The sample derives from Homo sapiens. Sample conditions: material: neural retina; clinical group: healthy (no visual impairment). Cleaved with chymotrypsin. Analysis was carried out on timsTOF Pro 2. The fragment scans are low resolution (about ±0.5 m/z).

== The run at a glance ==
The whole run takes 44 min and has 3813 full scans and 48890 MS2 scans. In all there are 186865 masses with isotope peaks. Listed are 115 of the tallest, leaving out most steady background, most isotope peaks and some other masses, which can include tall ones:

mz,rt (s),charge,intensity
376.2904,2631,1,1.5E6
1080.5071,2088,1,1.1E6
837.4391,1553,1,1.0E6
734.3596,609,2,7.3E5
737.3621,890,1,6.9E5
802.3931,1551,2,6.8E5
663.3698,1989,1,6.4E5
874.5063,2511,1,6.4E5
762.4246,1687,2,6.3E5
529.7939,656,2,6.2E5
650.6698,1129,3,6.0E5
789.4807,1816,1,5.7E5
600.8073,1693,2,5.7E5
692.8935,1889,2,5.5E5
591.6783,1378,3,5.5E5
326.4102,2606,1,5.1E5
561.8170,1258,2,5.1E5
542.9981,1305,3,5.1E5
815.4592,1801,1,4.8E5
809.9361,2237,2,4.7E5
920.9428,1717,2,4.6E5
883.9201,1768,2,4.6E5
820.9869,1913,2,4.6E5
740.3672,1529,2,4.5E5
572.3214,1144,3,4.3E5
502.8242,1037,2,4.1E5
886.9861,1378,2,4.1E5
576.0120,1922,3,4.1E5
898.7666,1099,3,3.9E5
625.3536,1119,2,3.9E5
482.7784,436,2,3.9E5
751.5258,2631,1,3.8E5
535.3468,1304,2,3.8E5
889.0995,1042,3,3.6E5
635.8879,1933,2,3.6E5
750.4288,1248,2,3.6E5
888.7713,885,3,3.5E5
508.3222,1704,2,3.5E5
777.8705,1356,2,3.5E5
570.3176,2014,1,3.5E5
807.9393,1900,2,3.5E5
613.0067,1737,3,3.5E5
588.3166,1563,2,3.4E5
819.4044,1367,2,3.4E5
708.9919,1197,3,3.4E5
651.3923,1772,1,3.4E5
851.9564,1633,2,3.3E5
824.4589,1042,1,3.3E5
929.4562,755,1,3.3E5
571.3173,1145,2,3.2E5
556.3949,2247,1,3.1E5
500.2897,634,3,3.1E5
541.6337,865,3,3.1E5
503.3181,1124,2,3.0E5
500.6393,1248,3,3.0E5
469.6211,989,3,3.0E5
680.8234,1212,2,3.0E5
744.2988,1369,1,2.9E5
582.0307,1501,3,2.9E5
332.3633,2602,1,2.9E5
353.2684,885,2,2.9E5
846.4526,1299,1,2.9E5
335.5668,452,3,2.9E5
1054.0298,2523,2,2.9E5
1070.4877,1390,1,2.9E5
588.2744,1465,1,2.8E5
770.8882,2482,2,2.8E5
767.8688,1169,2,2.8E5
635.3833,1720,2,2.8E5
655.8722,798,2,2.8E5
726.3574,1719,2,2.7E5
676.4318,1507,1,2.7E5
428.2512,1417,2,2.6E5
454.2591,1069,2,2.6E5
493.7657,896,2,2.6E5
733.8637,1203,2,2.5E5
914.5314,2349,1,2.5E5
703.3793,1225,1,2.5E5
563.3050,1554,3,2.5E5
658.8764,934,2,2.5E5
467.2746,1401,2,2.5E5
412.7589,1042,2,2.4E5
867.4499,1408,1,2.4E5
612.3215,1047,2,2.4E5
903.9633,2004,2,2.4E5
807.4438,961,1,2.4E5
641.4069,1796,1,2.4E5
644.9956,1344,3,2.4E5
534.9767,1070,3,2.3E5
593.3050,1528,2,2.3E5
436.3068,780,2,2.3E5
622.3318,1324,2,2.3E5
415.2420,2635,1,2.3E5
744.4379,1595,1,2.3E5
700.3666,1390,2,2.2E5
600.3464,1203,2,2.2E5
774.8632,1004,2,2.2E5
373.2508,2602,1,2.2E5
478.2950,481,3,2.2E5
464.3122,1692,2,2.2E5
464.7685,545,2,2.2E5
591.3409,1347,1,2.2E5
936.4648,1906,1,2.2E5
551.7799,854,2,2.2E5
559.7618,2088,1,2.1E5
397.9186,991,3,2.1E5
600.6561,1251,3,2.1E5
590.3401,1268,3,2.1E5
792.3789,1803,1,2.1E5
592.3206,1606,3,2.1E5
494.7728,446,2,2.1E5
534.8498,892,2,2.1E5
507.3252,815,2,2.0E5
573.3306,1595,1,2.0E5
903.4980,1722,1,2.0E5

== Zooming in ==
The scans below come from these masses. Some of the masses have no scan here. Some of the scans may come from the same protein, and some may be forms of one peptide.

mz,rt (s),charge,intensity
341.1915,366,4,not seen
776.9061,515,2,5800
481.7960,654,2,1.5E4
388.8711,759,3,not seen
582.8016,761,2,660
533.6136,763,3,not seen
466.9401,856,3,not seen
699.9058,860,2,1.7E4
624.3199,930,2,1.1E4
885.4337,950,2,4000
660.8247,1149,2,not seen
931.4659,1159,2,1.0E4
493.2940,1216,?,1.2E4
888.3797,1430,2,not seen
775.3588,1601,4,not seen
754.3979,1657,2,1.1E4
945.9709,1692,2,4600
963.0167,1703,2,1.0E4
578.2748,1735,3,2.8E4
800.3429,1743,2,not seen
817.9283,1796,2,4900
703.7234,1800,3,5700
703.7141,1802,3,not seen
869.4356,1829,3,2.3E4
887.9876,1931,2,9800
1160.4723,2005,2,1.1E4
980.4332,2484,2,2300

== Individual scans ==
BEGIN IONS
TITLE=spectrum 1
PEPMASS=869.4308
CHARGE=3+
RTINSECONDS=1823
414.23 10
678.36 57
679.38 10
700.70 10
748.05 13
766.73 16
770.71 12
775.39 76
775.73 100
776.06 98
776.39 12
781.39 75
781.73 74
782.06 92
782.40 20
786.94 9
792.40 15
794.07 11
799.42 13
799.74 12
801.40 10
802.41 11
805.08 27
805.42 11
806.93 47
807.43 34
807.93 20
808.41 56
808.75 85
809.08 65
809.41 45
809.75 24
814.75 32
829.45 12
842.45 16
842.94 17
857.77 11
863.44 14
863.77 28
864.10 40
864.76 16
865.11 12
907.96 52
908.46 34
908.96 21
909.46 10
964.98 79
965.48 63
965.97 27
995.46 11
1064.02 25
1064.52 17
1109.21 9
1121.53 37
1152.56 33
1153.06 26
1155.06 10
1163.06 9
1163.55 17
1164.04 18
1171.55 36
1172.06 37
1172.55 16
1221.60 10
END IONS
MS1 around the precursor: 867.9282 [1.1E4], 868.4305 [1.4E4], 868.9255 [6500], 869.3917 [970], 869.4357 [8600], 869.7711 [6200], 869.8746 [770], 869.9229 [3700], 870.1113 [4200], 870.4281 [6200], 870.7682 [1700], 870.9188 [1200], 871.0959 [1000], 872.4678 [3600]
First choice: TDTERLIGDAAKNQVAMNPTNTVF (confidence 90%)
Protein: Heat shock cognate 71 kDa protein (HSPA8, P11142)
Peak annotations: 678.36: y6+; 679.38: y6+ M+1; 781.73: b22+++; 792.40: y7+; 806.93: b15++; 814.75: b23+++; 829.45: b7+; 842.45: b16++; 863.77: precursor-H2O+++; 907.96: b17++; 964.98: b18++; 1064.02: b20++; 1121.53: b21++; 1172.06: b22++; 1221.60: y11+

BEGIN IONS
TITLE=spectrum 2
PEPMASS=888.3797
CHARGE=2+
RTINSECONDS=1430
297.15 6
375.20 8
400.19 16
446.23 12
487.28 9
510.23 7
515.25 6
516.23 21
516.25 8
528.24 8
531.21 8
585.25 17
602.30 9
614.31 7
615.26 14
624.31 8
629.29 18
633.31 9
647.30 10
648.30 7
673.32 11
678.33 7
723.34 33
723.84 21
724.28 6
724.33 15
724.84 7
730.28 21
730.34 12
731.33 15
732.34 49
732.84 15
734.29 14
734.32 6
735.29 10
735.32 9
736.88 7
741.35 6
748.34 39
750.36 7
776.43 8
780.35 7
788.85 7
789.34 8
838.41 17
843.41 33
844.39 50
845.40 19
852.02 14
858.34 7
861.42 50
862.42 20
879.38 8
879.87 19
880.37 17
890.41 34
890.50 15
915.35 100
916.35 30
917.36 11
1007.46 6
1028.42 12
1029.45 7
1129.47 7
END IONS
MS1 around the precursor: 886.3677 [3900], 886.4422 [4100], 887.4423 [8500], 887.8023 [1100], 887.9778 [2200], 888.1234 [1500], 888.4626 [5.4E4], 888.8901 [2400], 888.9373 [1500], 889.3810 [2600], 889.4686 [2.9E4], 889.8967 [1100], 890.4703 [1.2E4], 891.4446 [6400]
First choice: IC[Carbamidomethyl]TASNTIGQDSQSMY (confidence 99%)
Protein: Neural cell adhesion molecule 1 (NCAM1, P13591)
Peak annotations: 375.20: b3+; 400.19: y3+; 446.23: b4+; 510.23: y4-H2O+; 515.25: b5-H2O+; 528.24: y4+; 615.26: y5+; 629.29: b6-H2O+; 647.30: b6+; 730.28: y6+ or b7-H2O+; 748.34: b7+; 843.41: b8-H2O+; 844.39: b8-NH3+; 845.40: b8-NH3+ M+1; 858.34: y7+; 861.42: b8+; 862.42: b8+ M+1; 879.38: precursor-H2O++; 890.50: a9+; 915.35: y8+; 916.35: y8+ M+1; 1028.42: y9+; 1129.47: y10+

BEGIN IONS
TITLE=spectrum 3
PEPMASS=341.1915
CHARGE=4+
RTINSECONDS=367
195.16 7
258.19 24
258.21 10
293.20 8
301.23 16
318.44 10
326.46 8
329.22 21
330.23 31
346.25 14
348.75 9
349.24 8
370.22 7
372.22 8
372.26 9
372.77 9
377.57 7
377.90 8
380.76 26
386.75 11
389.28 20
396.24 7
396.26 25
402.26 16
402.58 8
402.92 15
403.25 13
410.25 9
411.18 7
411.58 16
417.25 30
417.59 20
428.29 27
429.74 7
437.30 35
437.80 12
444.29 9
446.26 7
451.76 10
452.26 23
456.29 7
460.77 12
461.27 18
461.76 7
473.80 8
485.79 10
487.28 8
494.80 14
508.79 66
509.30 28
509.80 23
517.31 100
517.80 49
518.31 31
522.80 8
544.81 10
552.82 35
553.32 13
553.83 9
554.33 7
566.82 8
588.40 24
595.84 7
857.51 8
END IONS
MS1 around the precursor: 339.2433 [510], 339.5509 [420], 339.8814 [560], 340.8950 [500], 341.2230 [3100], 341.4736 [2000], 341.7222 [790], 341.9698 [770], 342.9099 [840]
First choice: RTAC[Carbamidomethyl]ERAKRTL (confidence 99%)
Protein: Heat shock cognate 71 kDa protein (HSPA8, P11142) (or a close relative)
Peak annotations: 195.16: y3++; 258.19: b2+; 301.23: a3+; 329.22: b3+; 372.26: y3-NH3+; 372.77: y6++; 389.28: y3+; 437.30: y7++; 461.27: a4+; 487.28: b8++; 517.31: y4+ or y8++; 552.82: y9++; 588.40: y5+

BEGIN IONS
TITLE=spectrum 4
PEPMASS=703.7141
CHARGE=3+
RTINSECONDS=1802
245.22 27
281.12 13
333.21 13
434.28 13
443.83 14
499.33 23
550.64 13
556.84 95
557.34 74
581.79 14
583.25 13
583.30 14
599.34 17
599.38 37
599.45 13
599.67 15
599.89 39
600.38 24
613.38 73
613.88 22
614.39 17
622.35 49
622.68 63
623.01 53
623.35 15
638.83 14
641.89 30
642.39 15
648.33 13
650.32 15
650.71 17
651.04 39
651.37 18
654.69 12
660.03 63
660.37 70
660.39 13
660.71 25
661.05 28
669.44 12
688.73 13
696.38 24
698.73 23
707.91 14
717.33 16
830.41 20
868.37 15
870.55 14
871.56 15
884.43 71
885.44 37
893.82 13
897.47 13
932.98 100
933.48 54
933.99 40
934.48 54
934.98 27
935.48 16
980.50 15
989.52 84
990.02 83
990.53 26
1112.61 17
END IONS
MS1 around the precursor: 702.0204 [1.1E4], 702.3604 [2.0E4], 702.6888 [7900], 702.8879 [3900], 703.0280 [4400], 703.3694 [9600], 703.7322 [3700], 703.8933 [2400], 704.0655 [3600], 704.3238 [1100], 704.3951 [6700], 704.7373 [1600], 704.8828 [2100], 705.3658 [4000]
First choice: IKAKLDSLQDIGMDHQALL (confidence 99%)
Protein: Nucleobindin-2 (NUCB2, P80303)
Peak annotations: 245.22: y2+; 499.33: y9++ or b9++; 556.84: y10++ or b10++; 599.89: y16+++; 613.38: b11++; 622.68: b17+++; 641.89: b12++; 651.37: b6-H2O+; 669.44: b6+; 696.38: y6+; 884.43: y8+; 885.44: y8+ M+1; 897.47: b16++; 932.98: b17++; 934.48: y17++; 989.52: b18++; 1112.61: b10+ or y10+

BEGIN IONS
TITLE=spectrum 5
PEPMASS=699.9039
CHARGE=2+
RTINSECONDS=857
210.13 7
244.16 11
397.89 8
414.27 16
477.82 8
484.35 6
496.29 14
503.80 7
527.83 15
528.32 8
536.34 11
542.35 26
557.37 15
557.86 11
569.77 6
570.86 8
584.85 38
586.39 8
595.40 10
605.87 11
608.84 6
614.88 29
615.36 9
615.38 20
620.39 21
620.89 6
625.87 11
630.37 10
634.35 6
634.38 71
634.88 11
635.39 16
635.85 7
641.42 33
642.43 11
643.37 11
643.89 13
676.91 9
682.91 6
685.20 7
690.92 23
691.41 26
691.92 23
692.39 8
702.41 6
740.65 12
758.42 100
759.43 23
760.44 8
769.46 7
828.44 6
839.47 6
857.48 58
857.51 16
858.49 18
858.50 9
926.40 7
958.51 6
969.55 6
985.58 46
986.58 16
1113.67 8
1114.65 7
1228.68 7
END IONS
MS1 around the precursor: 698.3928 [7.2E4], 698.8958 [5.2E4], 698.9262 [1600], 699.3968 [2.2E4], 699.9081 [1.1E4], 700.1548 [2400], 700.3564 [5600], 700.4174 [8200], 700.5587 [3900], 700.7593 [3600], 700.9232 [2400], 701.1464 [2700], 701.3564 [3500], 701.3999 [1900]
First choice: GLDKKVGAERNVL (confidence 99%)
Protein: Heat shock cognate 71 kDa protein (HSPA8, P11142)
Peak annotations: 414.27: b4+; 527.83: b10++; 542.35: b5+; 557.37: y10++; 584.85: b11++; 614.88: y11++; 630.37: y5+; 634.38: b12++; 641.42: b6+; 642.43: b6+ M+1; 690.92: precursor-H2O++; 758.42: y7+; 759.43: y7+ M+1; 769.46: b8+; 839.47: y8-H2O+; 857.48: y8+; 985.58: y9+; 986.58: y9+ M+1; 1113.67: y10+; 1114.65: y10+ M+1; 1228.68: y11+

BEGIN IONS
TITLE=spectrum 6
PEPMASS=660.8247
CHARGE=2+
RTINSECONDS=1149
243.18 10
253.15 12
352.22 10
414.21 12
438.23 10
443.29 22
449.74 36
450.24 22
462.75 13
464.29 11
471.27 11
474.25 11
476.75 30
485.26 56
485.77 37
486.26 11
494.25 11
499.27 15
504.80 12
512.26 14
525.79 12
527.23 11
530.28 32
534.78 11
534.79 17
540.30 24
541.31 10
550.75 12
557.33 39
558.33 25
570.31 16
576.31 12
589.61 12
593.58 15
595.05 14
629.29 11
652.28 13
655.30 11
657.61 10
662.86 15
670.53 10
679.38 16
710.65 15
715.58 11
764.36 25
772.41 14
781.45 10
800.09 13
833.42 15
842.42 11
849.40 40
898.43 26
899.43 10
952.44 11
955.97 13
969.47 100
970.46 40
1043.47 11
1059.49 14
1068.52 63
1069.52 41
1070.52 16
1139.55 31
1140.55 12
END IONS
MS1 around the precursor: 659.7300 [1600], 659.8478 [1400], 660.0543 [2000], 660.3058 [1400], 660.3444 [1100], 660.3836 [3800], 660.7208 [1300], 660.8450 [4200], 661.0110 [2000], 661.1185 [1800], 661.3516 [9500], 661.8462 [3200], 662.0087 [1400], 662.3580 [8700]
First choice: NKSINPDEAVAY (confidence 99%)
Protein: Heat shock cognate 71 kDa protein (HSPA8, P11142) (or a close relative)
Peak annotations: 243.18: b2+; 253.15: y2+; 352.22: y3+; 443.29: b4+; 449.74: b8++; 485.26: b9++; 540.30: b5-NH3+; 541.31: b5-NH3+ M+1; 557.33: b5+; 764.36: y7+; 898.43: b8+; 899.43: b8+ M+1; 952.44: b9-NH3+; 969.47: b9+; 970.46: b9+ M+1; 1068.52: b10+; 1069.52: b10+ M+1; 1139.55: b11+; 1140.55: b11+ M+1

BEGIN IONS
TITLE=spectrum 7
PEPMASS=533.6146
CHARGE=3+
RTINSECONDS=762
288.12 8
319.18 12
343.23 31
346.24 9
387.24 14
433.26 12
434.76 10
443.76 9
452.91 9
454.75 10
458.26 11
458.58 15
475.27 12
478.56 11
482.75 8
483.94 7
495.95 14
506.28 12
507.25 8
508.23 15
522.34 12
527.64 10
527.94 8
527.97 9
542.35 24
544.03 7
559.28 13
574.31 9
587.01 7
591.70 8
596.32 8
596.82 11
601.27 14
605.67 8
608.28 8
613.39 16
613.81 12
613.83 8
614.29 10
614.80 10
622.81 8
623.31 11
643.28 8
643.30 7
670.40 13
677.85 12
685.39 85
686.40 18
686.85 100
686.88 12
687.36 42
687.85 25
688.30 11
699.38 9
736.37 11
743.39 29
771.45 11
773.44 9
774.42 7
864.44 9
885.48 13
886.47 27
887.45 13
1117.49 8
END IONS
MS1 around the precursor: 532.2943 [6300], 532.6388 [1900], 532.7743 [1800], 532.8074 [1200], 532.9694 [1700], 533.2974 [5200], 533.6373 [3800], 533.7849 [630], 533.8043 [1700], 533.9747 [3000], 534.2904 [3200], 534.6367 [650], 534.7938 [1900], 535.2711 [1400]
First choice: LIKQDDGGSPIRHY (confidence 99%)
Protein: Neural cell adhesion molecule 1 (NCAM1, P13591)
Peak annotations: 319.18: y2+; 343.23: y5++; 443.76: y8++; 458.58: y12+++; 475.27: y3+; 506.28: b10++; 527.64: precursor-H2O+++; 613.83: y11-H2O++; 622.81: y11++; 685.39: y5+; 686.40: y5+ M+1; 686.85: y12++; 743.39: y13++; 886.47: y8+; 887.45: y8+ M+1

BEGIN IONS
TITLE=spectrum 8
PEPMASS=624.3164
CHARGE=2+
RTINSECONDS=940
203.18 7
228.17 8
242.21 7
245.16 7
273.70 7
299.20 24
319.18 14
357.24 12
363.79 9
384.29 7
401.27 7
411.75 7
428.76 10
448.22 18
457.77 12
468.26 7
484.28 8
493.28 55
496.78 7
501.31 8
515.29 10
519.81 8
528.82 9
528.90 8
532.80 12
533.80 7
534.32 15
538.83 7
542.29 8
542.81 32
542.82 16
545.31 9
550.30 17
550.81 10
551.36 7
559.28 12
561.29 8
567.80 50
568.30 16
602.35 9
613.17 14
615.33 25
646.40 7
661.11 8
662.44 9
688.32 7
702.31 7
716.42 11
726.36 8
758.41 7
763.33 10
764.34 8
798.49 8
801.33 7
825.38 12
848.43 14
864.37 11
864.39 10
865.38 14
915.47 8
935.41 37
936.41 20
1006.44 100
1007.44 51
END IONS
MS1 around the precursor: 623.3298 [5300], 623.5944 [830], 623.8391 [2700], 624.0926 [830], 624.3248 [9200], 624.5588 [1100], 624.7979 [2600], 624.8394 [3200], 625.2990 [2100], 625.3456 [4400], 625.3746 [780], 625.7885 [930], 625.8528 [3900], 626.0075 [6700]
First choice: IKAATSDLEHY (confidence 99%)
Protein: Nucleobindin-2 (NUCB2, P80303)
Peak annotations: 242.21: b2+; 319.18: y2+; 384.29: b4+; 448.22: y3+; 561.29: y4+; 567.80: y10++; 615.33: precursor-H2O++; 763.33: y6+; 864.37: y7+; 935.41: y8+; 936.41: y8+ M+1; 1006.44: y9+; 1007.44: y9+ M+1

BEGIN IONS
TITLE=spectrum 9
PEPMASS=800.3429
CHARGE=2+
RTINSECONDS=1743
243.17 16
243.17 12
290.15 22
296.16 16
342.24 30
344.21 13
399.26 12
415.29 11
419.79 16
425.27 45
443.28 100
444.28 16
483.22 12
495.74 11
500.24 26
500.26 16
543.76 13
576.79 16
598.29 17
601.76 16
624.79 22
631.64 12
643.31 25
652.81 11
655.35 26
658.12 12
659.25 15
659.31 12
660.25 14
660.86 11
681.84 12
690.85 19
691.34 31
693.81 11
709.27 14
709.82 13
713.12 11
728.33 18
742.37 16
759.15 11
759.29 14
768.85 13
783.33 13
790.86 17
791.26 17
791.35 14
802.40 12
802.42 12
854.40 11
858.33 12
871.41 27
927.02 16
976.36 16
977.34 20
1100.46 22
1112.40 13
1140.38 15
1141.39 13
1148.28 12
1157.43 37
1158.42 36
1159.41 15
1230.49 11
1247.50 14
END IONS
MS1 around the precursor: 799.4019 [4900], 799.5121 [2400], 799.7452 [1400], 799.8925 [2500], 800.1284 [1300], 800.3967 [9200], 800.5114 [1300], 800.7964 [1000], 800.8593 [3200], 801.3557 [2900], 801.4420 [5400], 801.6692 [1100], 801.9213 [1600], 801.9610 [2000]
First choice: LEVTPDSENDFGNY (confidence 99%)
Protein: Neural cell adhesion molecule 1 (NCAM1, P13591)
Peak annotations: 243.17: b2+; 296.16: y2+; 342.24: b3+; 415.29: a4+; 425.27: b4-H2O+; 443.28: b4+; 444.28: b4+ M+1; 483.22: y4-NH3+; 500.24: y4+; 655.35: b6+; 742.37: b7+; 791.26: precursor-H2O++; 858.33: y7+; 871.41: b8+; 1100.46: b10+; 1140.38: y10-NH3+; 1141.39: y10-NH3+ M+1; 1157.43: y10+; 1230.49: b11-NH3+; 1247.50: b11+

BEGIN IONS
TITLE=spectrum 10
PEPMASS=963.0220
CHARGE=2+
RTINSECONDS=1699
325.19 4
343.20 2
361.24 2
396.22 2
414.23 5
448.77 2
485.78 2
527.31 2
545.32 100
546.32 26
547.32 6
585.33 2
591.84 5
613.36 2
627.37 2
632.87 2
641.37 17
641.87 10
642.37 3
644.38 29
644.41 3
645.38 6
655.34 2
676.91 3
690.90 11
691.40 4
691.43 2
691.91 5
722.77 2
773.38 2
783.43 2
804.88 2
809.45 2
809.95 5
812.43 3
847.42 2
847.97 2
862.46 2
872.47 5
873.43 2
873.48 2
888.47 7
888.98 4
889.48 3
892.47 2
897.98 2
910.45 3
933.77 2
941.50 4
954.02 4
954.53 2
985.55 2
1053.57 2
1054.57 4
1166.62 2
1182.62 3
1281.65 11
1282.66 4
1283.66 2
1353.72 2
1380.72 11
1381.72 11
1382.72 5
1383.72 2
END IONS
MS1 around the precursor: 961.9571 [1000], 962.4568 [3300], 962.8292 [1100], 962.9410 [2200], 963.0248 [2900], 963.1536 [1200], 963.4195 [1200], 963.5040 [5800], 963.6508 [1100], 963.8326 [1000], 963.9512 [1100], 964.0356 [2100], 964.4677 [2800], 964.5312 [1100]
First choice: TIQNRQAQIEVVPSASAL (confidence 99%)
Protein: Large ribosomal subunit protein uL11 (RPL12, P30050)
Peak annotations: 325.19: b3-H2O+; 361.24: y4+; 545.32: y6+; 546.32: y6+ M+1; 591.84: b10++; 613.36: b5+; 641.37: b11++; 644.38: y7+; 690.90: b12++; 812.43: b7+; 872.47: y9+; 873.43: y9+ M+1; 954.02: precursor-H2O++; 1053.57: b9+; 1182.62: b10+; 1281.65: b11+; 1282.66: b11+ M+1; 1380.72: b12+; 1381.72: b12+ M+1

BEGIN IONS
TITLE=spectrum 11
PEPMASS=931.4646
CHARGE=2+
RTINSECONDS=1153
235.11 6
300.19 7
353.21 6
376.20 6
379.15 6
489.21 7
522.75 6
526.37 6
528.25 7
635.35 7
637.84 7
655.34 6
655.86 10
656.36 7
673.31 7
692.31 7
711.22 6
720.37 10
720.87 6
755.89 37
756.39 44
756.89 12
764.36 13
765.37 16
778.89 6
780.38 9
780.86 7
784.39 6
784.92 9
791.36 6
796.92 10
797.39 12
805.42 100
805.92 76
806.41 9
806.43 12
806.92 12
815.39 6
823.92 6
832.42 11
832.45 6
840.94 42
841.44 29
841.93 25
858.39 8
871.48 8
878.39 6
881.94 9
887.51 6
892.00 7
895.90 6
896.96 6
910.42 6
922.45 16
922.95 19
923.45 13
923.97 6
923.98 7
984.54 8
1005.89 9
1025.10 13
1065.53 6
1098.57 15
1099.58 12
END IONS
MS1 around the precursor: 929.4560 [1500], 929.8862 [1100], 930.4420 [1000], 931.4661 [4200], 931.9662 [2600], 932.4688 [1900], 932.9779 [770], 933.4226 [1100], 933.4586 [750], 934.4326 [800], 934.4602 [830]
Relative to scan 6, this peptide measures about 541.28 Da heavier. The peaks in common include that scan's y7+. Moved by the same mass, divided by the ion's charge: scan 6's b2+ to 784.39 (b7+ here), b4+ to 984.54 (b9+ here), b5+ to 1098.57 (b10+ here), b8++ to 720.37 (b13++ here), b9++ to 755.89 (b14++ here).
First choice: NGKELNKSINPDEAVAY (confidence 99%)
Protein: Heat shock cognate 71 kDa protein (HSPA8, P11142) (or a close relative)
Peak annotations: 235.11: y2-H2O+; 300.19: b3+; 655.86: b12++; 656.36: b6+; 720.37: b13++; 755.89: b14++; 764.36: y7+; 784.39: b7+; 805.42: b15++; 840.94: b16++; 871.48: b8+; 878.39: y8+; 922.45: precursor-H2O++; 984.54: b9+; 1098.57: b10+; 1099.58: b10+ M+1

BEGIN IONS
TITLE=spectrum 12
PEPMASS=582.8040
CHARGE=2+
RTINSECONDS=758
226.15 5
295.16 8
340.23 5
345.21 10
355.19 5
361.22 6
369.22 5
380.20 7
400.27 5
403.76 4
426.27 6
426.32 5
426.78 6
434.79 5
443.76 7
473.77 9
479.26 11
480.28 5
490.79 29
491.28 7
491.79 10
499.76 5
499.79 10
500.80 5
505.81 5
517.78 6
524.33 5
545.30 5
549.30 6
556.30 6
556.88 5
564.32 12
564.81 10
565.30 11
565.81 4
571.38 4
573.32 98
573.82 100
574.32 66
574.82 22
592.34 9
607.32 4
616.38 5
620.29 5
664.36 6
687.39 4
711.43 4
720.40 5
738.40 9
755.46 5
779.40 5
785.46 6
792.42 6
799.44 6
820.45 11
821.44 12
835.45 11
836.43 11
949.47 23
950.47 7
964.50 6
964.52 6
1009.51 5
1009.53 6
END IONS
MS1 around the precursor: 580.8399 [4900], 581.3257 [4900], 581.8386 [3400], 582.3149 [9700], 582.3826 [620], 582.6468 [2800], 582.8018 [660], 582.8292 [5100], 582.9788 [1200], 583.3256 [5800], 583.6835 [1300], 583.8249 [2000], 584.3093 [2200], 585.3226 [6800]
First choice: SKELDLVSHH (confidence 99%)
Protein: Nucleobindin-2 (NUCB2, P80303)
Peak annotations: 345.21: b3+; 380.20: y3+; 479.26: y4+; 545.30: a5+; 556.30: b5-NH3+; 573.32: b5+; 573.82: precursor-H2O++; 592.34: y5+; 785.46: b7+; 820.45: y7+; 949.47: y8+; 950.47: y8+ M+1; 1009.53: b9+

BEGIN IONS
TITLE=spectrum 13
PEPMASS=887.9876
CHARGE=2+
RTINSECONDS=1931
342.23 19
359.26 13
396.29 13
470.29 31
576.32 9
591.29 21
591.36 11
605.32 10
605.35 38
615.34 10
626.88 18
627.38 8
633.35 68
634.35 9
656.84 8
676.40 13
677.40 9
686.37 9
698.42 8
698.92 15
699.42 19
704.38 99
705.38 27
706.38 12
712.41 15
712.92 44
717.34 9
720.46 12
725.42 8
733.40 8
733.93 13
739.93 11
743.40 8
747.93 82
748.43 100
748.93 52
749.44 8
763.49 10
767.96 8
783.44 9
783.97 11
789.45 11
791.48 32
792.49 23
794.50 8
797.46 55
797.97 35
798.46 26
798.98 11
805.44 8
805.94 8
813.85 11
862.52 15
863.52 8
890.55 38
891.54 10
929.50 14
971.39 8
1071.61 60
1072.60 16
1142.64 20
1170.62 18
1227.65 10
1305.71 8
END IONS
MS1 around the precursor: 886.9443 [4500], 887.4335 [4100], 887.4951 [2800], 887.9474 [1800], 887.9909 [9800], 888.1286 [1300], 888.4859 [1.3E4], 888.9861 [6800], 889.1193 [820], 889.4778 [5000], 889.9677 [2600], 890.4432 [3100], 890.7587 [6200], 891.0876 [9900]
First choice: LEVQYAPKLQGPVAVY (confidence 99%)
Protein: Neural cell adhesion molecule 1 (NCAM1, P13591)
Peak annotations: 342.23: b3+; 470.29: b4+; 605.35: y6+; 615.34: b5-H2O+; 633.35: b5+; 634.35: b5+ M+1; 676.40: a6+; 686.37: b6-H2O+; 704.38: b6+; 705.38: b6+ M+1; 712.41: b13++; 717.34: y13++; 733.40: y7+; 747.93: b14++; 783.44: b7-H2O+; 797.46: b15++; 929.50: b8+; 1071.61: y10+; 1072.60: y10+ M+1; 1142.64: y11+; 1170.62: b10+; 1227.65: b11+; 1305.71: y12+

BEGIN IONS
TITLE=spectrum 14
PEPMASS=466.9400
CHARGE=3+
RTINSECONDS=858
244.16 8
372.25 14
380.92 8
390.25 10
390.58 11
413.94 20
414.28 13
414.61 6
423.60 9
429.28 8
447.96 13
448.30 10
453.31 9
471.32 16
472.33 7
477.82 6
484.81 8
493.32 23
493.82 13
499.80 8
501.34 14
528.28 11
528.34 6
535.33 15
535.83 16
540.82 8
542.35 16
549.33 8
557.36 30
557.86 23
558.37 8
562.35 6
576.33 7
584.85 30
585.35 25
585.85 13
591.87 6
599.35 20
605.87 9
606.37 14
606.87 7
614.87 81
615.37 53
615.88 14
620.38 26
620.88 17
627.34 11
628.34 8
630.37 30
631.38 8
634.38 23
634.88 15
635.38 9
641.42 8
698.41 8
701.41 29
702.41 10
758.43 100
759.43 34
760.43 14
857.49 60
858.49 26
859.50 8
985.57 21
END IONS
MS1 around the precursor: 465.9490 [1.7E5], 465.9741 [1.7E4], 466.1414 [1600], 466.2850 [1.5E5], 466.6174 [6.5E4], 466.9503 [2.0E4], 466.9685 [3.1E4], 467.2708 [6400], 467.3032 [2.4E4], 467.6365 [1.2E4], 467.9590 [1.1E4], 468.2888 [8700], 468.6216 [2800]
Same neutral mass as scan 5, in a different charge state and at about the same time. The peaks in common include scan 5's b11++, b12++, y5+, y7+, y8+, y9+, y10++ and y11++.
First choice: GLDKKVGAERNVL (confidence 99%)
Protein: Heat shock cognate 71 kDa protein (HSPA8, P11142)
Peak annotations: 372.25: y10+++; 414.28: b4+; 429.28: y8++; 493.32: y9++; 501.34: y4+; 528.28: b10++; 542.35: b5+; 557.36: y10++; 584.85: b11++; 614.87: y11++; 630.37: y5+; 631.38: y5+ M+1; 634.38: b12++; 641.42: b6+; 698.41: b7+; 701.41: y6+; 702.41: y6+ M+1; 758.43: y7+; 759.43: y7+ M+1; 857.49: y8+; 858.49: y8+ M+1; 985.57: y9+

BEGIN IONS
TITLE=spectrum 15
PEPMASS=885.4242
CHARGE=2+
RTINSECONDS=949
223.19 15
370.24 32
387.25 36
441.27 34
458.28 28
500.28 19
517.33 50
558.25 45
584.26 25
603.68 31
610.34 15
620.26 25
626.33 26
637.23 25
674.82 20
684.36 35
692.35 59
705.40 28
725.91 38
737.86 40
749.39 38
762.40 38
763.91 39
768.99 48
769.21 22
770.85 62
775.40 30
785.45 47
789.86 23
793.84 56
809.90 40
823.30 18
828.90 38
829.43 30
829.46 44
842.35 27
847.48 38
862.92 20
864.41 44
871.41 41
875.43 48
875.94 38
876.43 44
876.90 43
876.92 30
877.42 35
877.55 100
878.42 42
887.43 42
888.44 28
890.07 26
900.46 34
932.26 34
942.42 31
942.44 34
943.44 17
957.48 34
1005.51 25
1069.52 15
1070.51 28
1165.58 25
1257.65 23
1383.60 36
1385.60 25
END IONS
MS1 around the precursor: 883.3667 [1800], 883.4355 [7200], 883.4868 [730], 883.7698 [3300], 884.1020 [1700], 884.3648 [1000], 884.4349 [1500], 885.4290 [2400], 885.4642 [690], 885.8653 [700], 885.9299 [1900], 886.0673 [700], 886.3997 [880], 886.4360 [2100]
First choice: IC[Carbamidomethyl]IAENKAGEQDATIH (confidence 99%)
Protein: Neural cell adhesion molecule 1 (NCAM1, P13591)
Peak annotations: 370.24: y3+; 387.25: b3+; 441.27: y4+; 458.28: b4+; 684.36: y6+; 692.35: y13++; 828.90: y15++; 829.46: b7+; 900.46: b8+; 957.48: b9+; 1069.52: y10+; 1165.58: y11-H2O+; 1383.60: y13+

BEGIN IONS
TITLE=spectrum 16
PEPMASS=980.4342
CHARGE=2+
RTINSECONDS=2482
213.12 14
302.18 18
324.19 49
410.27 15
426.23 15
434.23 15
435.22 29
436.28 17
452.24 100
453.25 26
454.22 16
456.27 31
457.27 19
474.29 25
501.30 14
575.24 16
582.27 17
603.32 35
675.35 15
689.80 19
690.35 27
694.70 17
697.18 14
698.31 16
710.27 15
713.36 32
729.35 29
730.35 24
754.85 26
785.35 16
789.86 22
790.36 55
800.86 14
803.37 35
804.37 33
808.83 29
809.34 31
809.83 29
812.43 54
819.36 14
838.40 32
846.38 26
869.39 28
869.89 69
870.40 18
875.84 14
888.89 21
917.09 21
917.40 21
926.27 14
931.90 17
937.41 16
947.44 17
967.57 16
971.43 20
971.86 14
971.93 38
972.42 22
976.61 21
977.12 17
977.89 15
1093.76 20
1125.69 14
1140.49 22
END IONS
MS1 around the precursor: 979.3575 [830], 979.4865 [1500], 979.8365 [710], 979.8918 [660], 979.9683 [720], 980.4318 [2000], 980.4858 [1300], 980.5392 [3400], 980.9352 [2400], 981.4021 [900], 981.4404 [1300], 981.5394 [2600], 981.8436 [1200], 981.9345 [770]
First choice: VSTSVESMDWDSAIQTGF (confidence 90%)
Protein: Heme-binding protein 2 (HEBP2, Q9Y5Z4)
Peak annotations: 324.19: y3+; 434.23: y4-H2O+; 435.22: y4-NH3+; 452.24: y4+; 453.25: y4+ M+1; 456.27: b5-H2O+; 474.29: b5+; 575.24: a6+; 603.32: b6+; 690.35: b7+; 803.37: b8-H2O+; 838.40: y8+; 971.93: precursor-H2O++

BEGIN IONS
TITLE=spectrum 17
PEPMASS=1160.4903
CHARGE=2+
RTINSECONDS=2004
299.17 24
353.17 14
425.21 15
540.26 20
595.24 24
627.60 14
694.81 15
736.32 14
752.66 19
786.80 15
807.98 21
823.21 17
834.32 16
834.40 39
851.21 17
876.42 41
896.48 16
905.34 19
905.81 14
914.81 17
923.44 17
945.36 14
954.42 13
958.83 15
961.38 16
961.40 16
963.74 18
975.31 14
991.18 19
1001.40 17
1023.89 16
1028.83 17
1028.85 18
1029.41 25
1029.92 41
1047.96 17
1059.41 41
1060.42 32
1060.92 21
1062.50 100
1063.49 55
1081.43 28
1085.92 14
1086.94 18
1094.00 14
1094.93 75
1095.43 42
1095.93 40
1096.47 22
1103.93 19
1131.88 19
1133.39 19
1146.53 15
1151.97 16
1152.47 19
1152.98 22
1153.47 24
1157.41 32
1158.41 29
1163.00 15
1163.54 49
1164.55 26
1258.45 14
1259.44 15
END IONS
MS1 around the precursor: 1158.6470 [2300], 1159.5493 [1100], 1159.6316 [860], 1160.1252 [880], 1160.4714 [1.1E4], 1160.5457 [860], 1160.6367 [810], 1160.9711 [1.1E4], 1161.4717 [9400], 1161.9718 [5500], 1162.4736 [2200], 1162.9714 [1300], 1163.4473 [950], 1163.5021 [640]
Relative to scan 9, the neutral mass is about 720.29 Da heavier. Shared peaks include scan 9's y10+. Shifted by that mass: that scan's b3+ to 1062.50 (b10+ here), b4+ to 1163.54 (b11+ here).
First choice: NTPSASYLEVTPDSENDFGNY (confidence 90%)
Protein: Neural cell adhesion molecule 1 (NCAM1, P13591)
Peak annotations: 353.17: y3+; 540.26: b6-H2O+; 834.40: b8+; 945.36: y8+; 1062.50: b10+; 1063.49: b10+ M+1; 1146.53: b11-NH3+; 1157.41: y10+; 1158.41: y10+ M+1; 1163.54: b11+; 1164.55: b11+ M+1; 1258.45: y11+

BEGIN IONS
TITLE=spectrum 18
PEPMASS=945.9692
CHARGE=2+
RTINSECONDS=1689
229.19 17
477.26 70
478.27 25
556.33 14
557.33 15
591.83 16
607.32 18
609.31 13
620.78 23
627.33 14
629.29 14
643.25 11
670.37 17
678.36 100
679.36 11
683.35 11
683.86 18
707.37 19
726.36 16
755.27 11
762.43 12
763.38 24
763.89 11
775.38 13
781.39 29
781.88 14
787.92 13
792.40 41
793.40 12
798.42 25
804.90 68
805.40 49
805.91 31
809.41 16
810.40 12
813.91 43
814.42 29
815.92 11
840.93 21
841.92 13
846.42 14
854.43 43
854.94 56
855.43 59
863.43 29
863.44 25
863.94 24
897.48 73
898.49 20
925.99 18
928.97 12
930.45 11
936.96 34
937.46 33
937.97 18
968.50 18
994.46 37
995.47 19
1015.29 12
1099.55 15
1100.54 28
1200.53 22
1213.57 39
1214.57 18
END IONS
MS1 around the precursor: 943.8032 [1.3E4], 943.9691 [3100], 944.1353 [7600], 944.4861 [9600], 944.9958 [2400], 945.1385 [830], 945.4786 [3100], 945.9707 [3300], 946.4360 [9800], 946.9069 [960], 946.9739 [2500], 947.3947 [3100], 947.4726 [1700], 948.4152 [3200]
Against scan 1, this peptide measures about 715.35 Da lighter. Shared peaks include that scan's y6+ and y7+. Shifted by that mass, divided by the ion's charge: scan 1's b22++ to 813.91 (b16++ here).
First choice: IGDAAKNQVAMNPTNTVF (confidence 99%)
Protein: Heat shock cognate 71 kDa protein (HSPA8, P11142)
Peak annotations: 556.33: b6+; 670.37: b7+; 678.36: y6+; 679.36: y6+ M+1; 775.38: y7-NH3+; 781.39: b8-NH3+; 792.40: y7+; 793.40: y7+ M+1; 798.42: b8+; 813.91: b16++; 897.48: b9+; 898.49: b9+ M+1; 936.96: precursor-H2O++; 968.50: b10+; 994.46: y9+; 995.47: y9+ M+1; 1099.55: b11+; 1213.57: b12+; 1214.57: b12+ M+1

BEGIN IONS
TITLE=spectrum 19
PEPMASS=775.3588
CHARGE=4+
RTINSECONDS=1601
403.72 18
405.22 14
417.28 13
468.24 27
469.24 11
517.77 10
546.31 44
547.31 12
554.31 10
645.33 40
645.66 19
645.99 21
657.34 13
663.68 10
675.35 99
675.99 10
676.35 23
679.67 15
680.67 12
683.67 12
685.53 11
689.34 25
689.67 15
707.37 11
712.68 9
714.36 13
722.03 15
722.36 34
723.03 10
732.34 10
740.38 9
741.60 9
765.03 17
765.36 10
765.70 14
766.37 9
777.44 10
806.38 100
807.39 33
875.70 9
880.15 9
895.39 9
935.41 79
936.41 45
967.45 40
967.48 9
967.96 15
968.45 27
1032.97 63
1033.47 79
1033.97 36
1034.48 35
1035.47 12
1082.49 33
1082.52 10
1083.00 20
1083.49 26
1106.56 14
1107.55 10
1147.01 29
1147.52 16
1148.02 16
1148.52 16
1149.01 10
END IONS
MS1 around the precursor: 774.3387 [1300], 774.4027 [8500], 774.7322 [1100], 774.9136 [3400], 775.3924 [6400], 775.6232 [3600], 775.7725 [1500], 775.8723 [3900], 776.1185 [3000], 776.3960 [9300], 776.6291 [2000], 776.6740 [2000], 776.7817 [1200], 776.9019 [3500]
First choice: TKELEKVYDPKNEEDDMVEMEEERL (confidence 90%)
Protein: Nucleobindin-2 (NUCB2, P80303)
Peak annotations: 403.72: y6++; 417.28: y3+; 468.24: y7++; 517.77: y8++; 546.31: y4+; 547.31: y4+ M+1; 645.33: b16+++; 657.34: y5-H2O+; 675.35: y5+; 722.36: b18+++; 806.38: y6+; 807.39: y6+ M+1; 935.41: y7+; 936.41: y7+ M+1; 967.45: b16++; 1033.47: b17++; 1034.48: y8+; 1035.47: y8+ M+1; 1082.49: b18++; 1106.56: b9+; 1107.55: b9+ M+1; 1147.01: b19++; 1148.52: y9-NH3+

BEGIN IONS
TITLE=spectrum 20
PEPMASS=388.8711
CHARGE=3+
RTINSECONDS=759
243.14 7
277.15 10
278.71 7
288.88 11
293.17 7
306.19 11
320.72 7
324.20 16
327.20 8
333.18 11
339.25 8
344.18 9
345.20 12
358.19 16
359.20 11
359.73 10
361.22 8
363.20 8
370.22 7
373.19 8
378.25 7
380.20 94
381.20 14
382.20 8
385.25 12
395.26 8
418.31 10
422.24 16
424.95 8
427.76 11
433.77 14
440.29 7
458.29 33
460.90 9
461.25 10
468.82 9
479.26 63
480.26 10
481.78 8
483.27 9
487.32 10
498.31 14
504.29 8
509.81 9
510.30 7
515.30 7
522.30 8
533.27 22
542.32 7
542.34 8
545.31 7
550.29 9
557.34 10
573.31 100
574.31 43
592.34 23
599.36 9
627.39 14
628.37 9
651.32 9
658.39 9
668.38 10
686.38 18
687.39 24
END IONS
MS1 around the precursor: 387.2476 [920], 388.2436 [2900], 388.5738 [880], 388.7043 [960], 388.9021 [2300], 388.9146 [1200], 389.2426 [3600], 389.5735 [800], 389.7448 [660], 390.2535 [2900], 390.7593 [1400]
Same neutral mass as scan 12, in a different charge state and at about the same time. Shared peaks include scan 12's b3+, b5+, y3+, y4+ and y5+.
First choice: SKELDLVSHH (confidence 99%)
Protein: Nucleobindin-2 (NUCB2, P80303)
Peak annotations: 293.17: y2+; 327.20: b3-H2O+; 345.20: b3+; 380.20: y3+; 381.20: y3+ M+1; 440.29: b4-H2O+; 458.29: b4+; 461.25: y4-H2O+; 479.26: y4+; 480.26: y4+ M+1; 573.31: b5+; 574.31: b5+ M+1; 592.34: y5+; 686.38: b6+

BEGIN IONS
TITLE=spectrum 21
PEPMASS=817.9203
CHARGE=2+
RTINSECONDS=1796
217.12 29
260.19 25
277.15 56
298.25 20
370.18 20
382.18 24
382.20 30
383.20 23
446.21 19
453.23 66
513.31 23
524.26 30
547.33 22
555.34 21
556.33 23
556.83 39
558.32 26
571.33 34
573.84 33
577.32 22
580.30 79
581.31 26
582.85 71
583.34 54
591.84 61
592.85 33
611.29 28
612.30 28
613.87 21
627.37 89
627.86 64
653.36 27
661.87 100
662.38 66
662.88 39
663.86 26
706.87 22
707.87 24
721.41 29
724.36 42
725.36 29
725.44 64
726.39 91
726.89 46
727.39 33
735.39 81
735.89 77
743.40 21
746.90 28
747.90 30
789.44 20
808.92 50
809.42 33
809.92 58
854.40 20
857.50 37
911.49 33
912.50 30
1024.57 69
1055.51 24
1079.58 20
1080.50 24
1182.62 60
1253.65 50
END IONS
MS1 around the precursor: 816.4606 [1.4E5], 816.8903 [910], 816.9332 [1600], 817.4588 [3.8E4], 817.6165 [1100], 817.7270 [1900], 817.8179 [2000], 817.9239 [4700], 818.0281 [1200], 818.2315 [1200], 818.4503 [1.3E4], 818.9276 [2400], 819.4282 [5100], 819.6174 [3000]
First choice: AALNGKGLGEISAASEF (confidence 99%)
Protein: Neural cell adhesion molecule 1 (NCAM1, P13591)
Peak annotations: 370.18: b4+; 382.20: y3+; 453.23: y4+; 524.26: y5+; 555.34: b6+; 556.33: b12++; 591.84: b13++; 611.29: y6+; 612.30: b7+; 627.37: b14++; 724.36: y7+; 725.44: b8+; 735.39: b16++; 746.90: y15++; 808.92: precursor-H2O++; 911.49: b10+; 1024.57: b11+; 1080.50: y11+; 1182.62: b13+; 1253.65: b14+

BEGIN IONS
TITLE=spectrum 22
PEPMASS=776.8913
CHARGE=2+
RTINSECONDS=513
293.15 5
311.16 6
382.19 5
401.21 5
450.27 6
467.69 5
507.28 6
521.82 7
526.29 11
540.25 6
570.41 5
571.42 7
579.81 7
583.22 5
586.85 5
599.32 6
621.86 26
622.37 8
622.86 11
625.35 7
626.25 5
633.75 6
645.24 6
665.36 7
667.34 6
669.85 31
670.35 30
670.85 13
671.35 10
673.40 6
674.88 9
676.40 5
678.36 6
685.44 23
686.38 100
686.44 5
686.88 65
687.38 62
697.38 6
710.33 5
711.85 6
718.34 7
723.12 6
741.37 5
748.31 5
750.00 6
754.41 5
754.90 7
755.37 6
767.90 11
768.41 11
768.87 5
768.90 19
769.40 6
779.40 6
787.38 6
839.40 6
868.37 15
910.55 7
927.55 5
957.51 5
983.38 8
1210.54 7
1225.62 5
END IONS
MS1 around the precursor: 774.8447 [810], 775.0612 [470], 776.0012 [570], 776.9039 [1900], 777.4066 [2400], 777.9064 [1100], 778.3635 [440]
First choice: TIKKVDKNDEAEY (confidence 99%)
Protein: Neural cell adhesion molecule 1 (NCAM1, P13591)
Peak annotations: 293.15: y2-H2O+; 311.16: y2+; 382.19: y3+; 570.41: b5+; 621.86: b11++; 667.34: b6-H2O+; 669.85: y11++; 685.44: b6+; 686.38: b12++; 767.90: precursor-H2O++; 868.37: y7+; 910.55: b8-NH3+; 927.55: b8+; 983.38: y8+; 1210.54: y10+; 1225.62: b11-NH3+

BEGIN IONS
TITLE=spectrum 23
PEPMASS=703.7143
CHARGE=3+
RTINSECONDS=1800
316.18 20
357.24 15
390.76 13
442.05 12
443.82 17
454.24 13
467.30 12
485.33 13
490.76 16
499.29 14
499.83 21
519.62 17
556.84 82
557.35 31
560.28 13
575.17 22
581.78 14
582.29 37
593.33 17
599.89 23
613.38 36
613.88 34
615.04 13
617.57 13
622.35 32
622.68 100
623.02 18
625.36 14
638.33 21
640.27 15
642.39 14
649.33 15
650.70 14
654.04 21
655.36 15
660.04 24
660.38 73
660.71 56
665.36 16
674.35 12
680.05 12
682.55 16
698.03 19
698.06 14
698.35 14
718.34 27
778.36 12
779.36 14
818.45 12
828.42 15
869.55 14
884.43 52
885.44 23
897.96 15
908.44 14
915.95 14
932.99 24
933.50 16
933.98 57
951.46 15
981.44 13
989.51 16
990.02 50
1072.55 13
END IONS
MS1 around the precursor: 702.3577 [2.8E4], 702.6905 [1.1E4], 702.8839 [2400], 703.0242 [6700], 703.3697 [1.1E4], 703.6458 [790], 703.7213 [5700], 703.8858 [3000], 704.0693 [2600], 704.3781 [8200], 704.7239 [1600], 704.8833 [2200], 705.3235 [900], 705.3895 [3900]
The same precursor as scan 4 and at about the same time. Shared peaks include scan 4's b11++, b17++, b17+++ and y8+.
First choice: IKAKLDSLQDIGMDHQALL (confidence 99%)
Protein: Nucleobindin-2 (NUCB2, P80303)
Peak annotations: 316.18: y3+; 499.29: y9++ or b9++; 556.84: y10++ or b10++; 613.38: b11++; 622.68: b17+++; 698.03: precursor-H2O+++; 778.36: y14++; 869.55: b8+; 884.43: y8+; 885.44: y8+ M+1; 932.99: b17++; 990.02: b18++

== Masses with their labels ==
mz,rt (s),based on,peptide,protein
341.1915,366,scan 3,RTAC[Carbamidomethyl]ERAKRTL,HSPA8 (or a close relative)
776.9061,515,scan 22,TIKKVDKNDEAEY,NCAM1
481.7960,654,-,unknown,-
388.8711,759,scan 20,SKELDLVSHH,NUCB2
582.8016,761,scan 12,SKELDLVSHH,NUCB2
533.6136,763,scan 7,LIKQDDGGSPIRHY,NCAM1
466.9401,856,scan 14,GLDKKVGAERNVL,HSPA8
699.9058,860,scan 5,GLDKKVGAERNVL,HSPA8
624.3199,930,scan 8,IKAATSDLEHY,NUCB2
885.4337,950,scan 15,IC[Carbamidomethyl]IAENKAGEQDATIH,NCAM1
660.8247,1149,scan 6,NKSINPDEAVAY,HSPA8 (or a close relative)
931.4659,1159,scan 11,NGKELNKSINPDEAVAY,HSPA8 (or a close relative)
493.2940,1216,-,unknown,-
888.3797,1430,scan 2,IC[Carbamidomethyl]TASNTIGQDSQSMY,NCAM1
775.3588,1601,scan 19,TKELEKVYDPKNEEDDMVEMEEERL,NUCB2
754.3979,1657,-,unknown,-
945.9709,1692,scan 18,IGDAAKNQVAMNPTNTVF,HSPA8
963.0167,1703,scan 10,TIQNRQAQIEVVPSASAL,RPL12
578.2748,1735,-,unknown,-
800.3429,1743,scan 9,LEVTPDSENDFGNY,NCAM1
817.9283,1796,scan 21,AALNGKGLGEISAASEF,NCAM1
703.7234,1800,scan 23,IKAKLDSLQDIGMDHQALL,NUCB2
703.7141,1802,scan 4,IKAKLDSLQDIGMDHQALL,NUCB2
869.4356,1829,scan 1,TDTERLIGDAAKNQVAMNPTNTVF,HSPA8
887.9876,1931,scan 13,LEVQYAPKLQGPVAVY,NCAM1
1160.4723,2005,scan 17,NTPSASYLEVTPDSENDFGNY,NCAM1
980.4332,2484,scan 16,VSTSVESMDWDSAIQTGF,HEBP2

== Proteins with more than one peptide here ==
- Scans 1, 3, 5, 6, 11, 14 and 18: 6 peptides of Heat shock cognate 71 kDa protein (HSPA8, P11142). These scans cover residues 45-68, 184-196, 264-274 and 355-371 of its 646 residues. 3 of the peptides could also come from a close relative.
- Scans 2, 7, 9, 13, 15, 17, 21 and 22: 8 peptides of Neural cell adhesion molecule 1 (NCAM1, P13591). These scans cover residues 273-301, 394-425, 467-487, 587-603 and 632-645 of its 858 residues.
- Scans 4, 8, 12, 19, 20 and 23: 4 peptides of Nucleobindin-2 (NUCB2, P80303). These scans cover residues 89-98, 118-136, 159-169 and 271-295 of its 420 residues.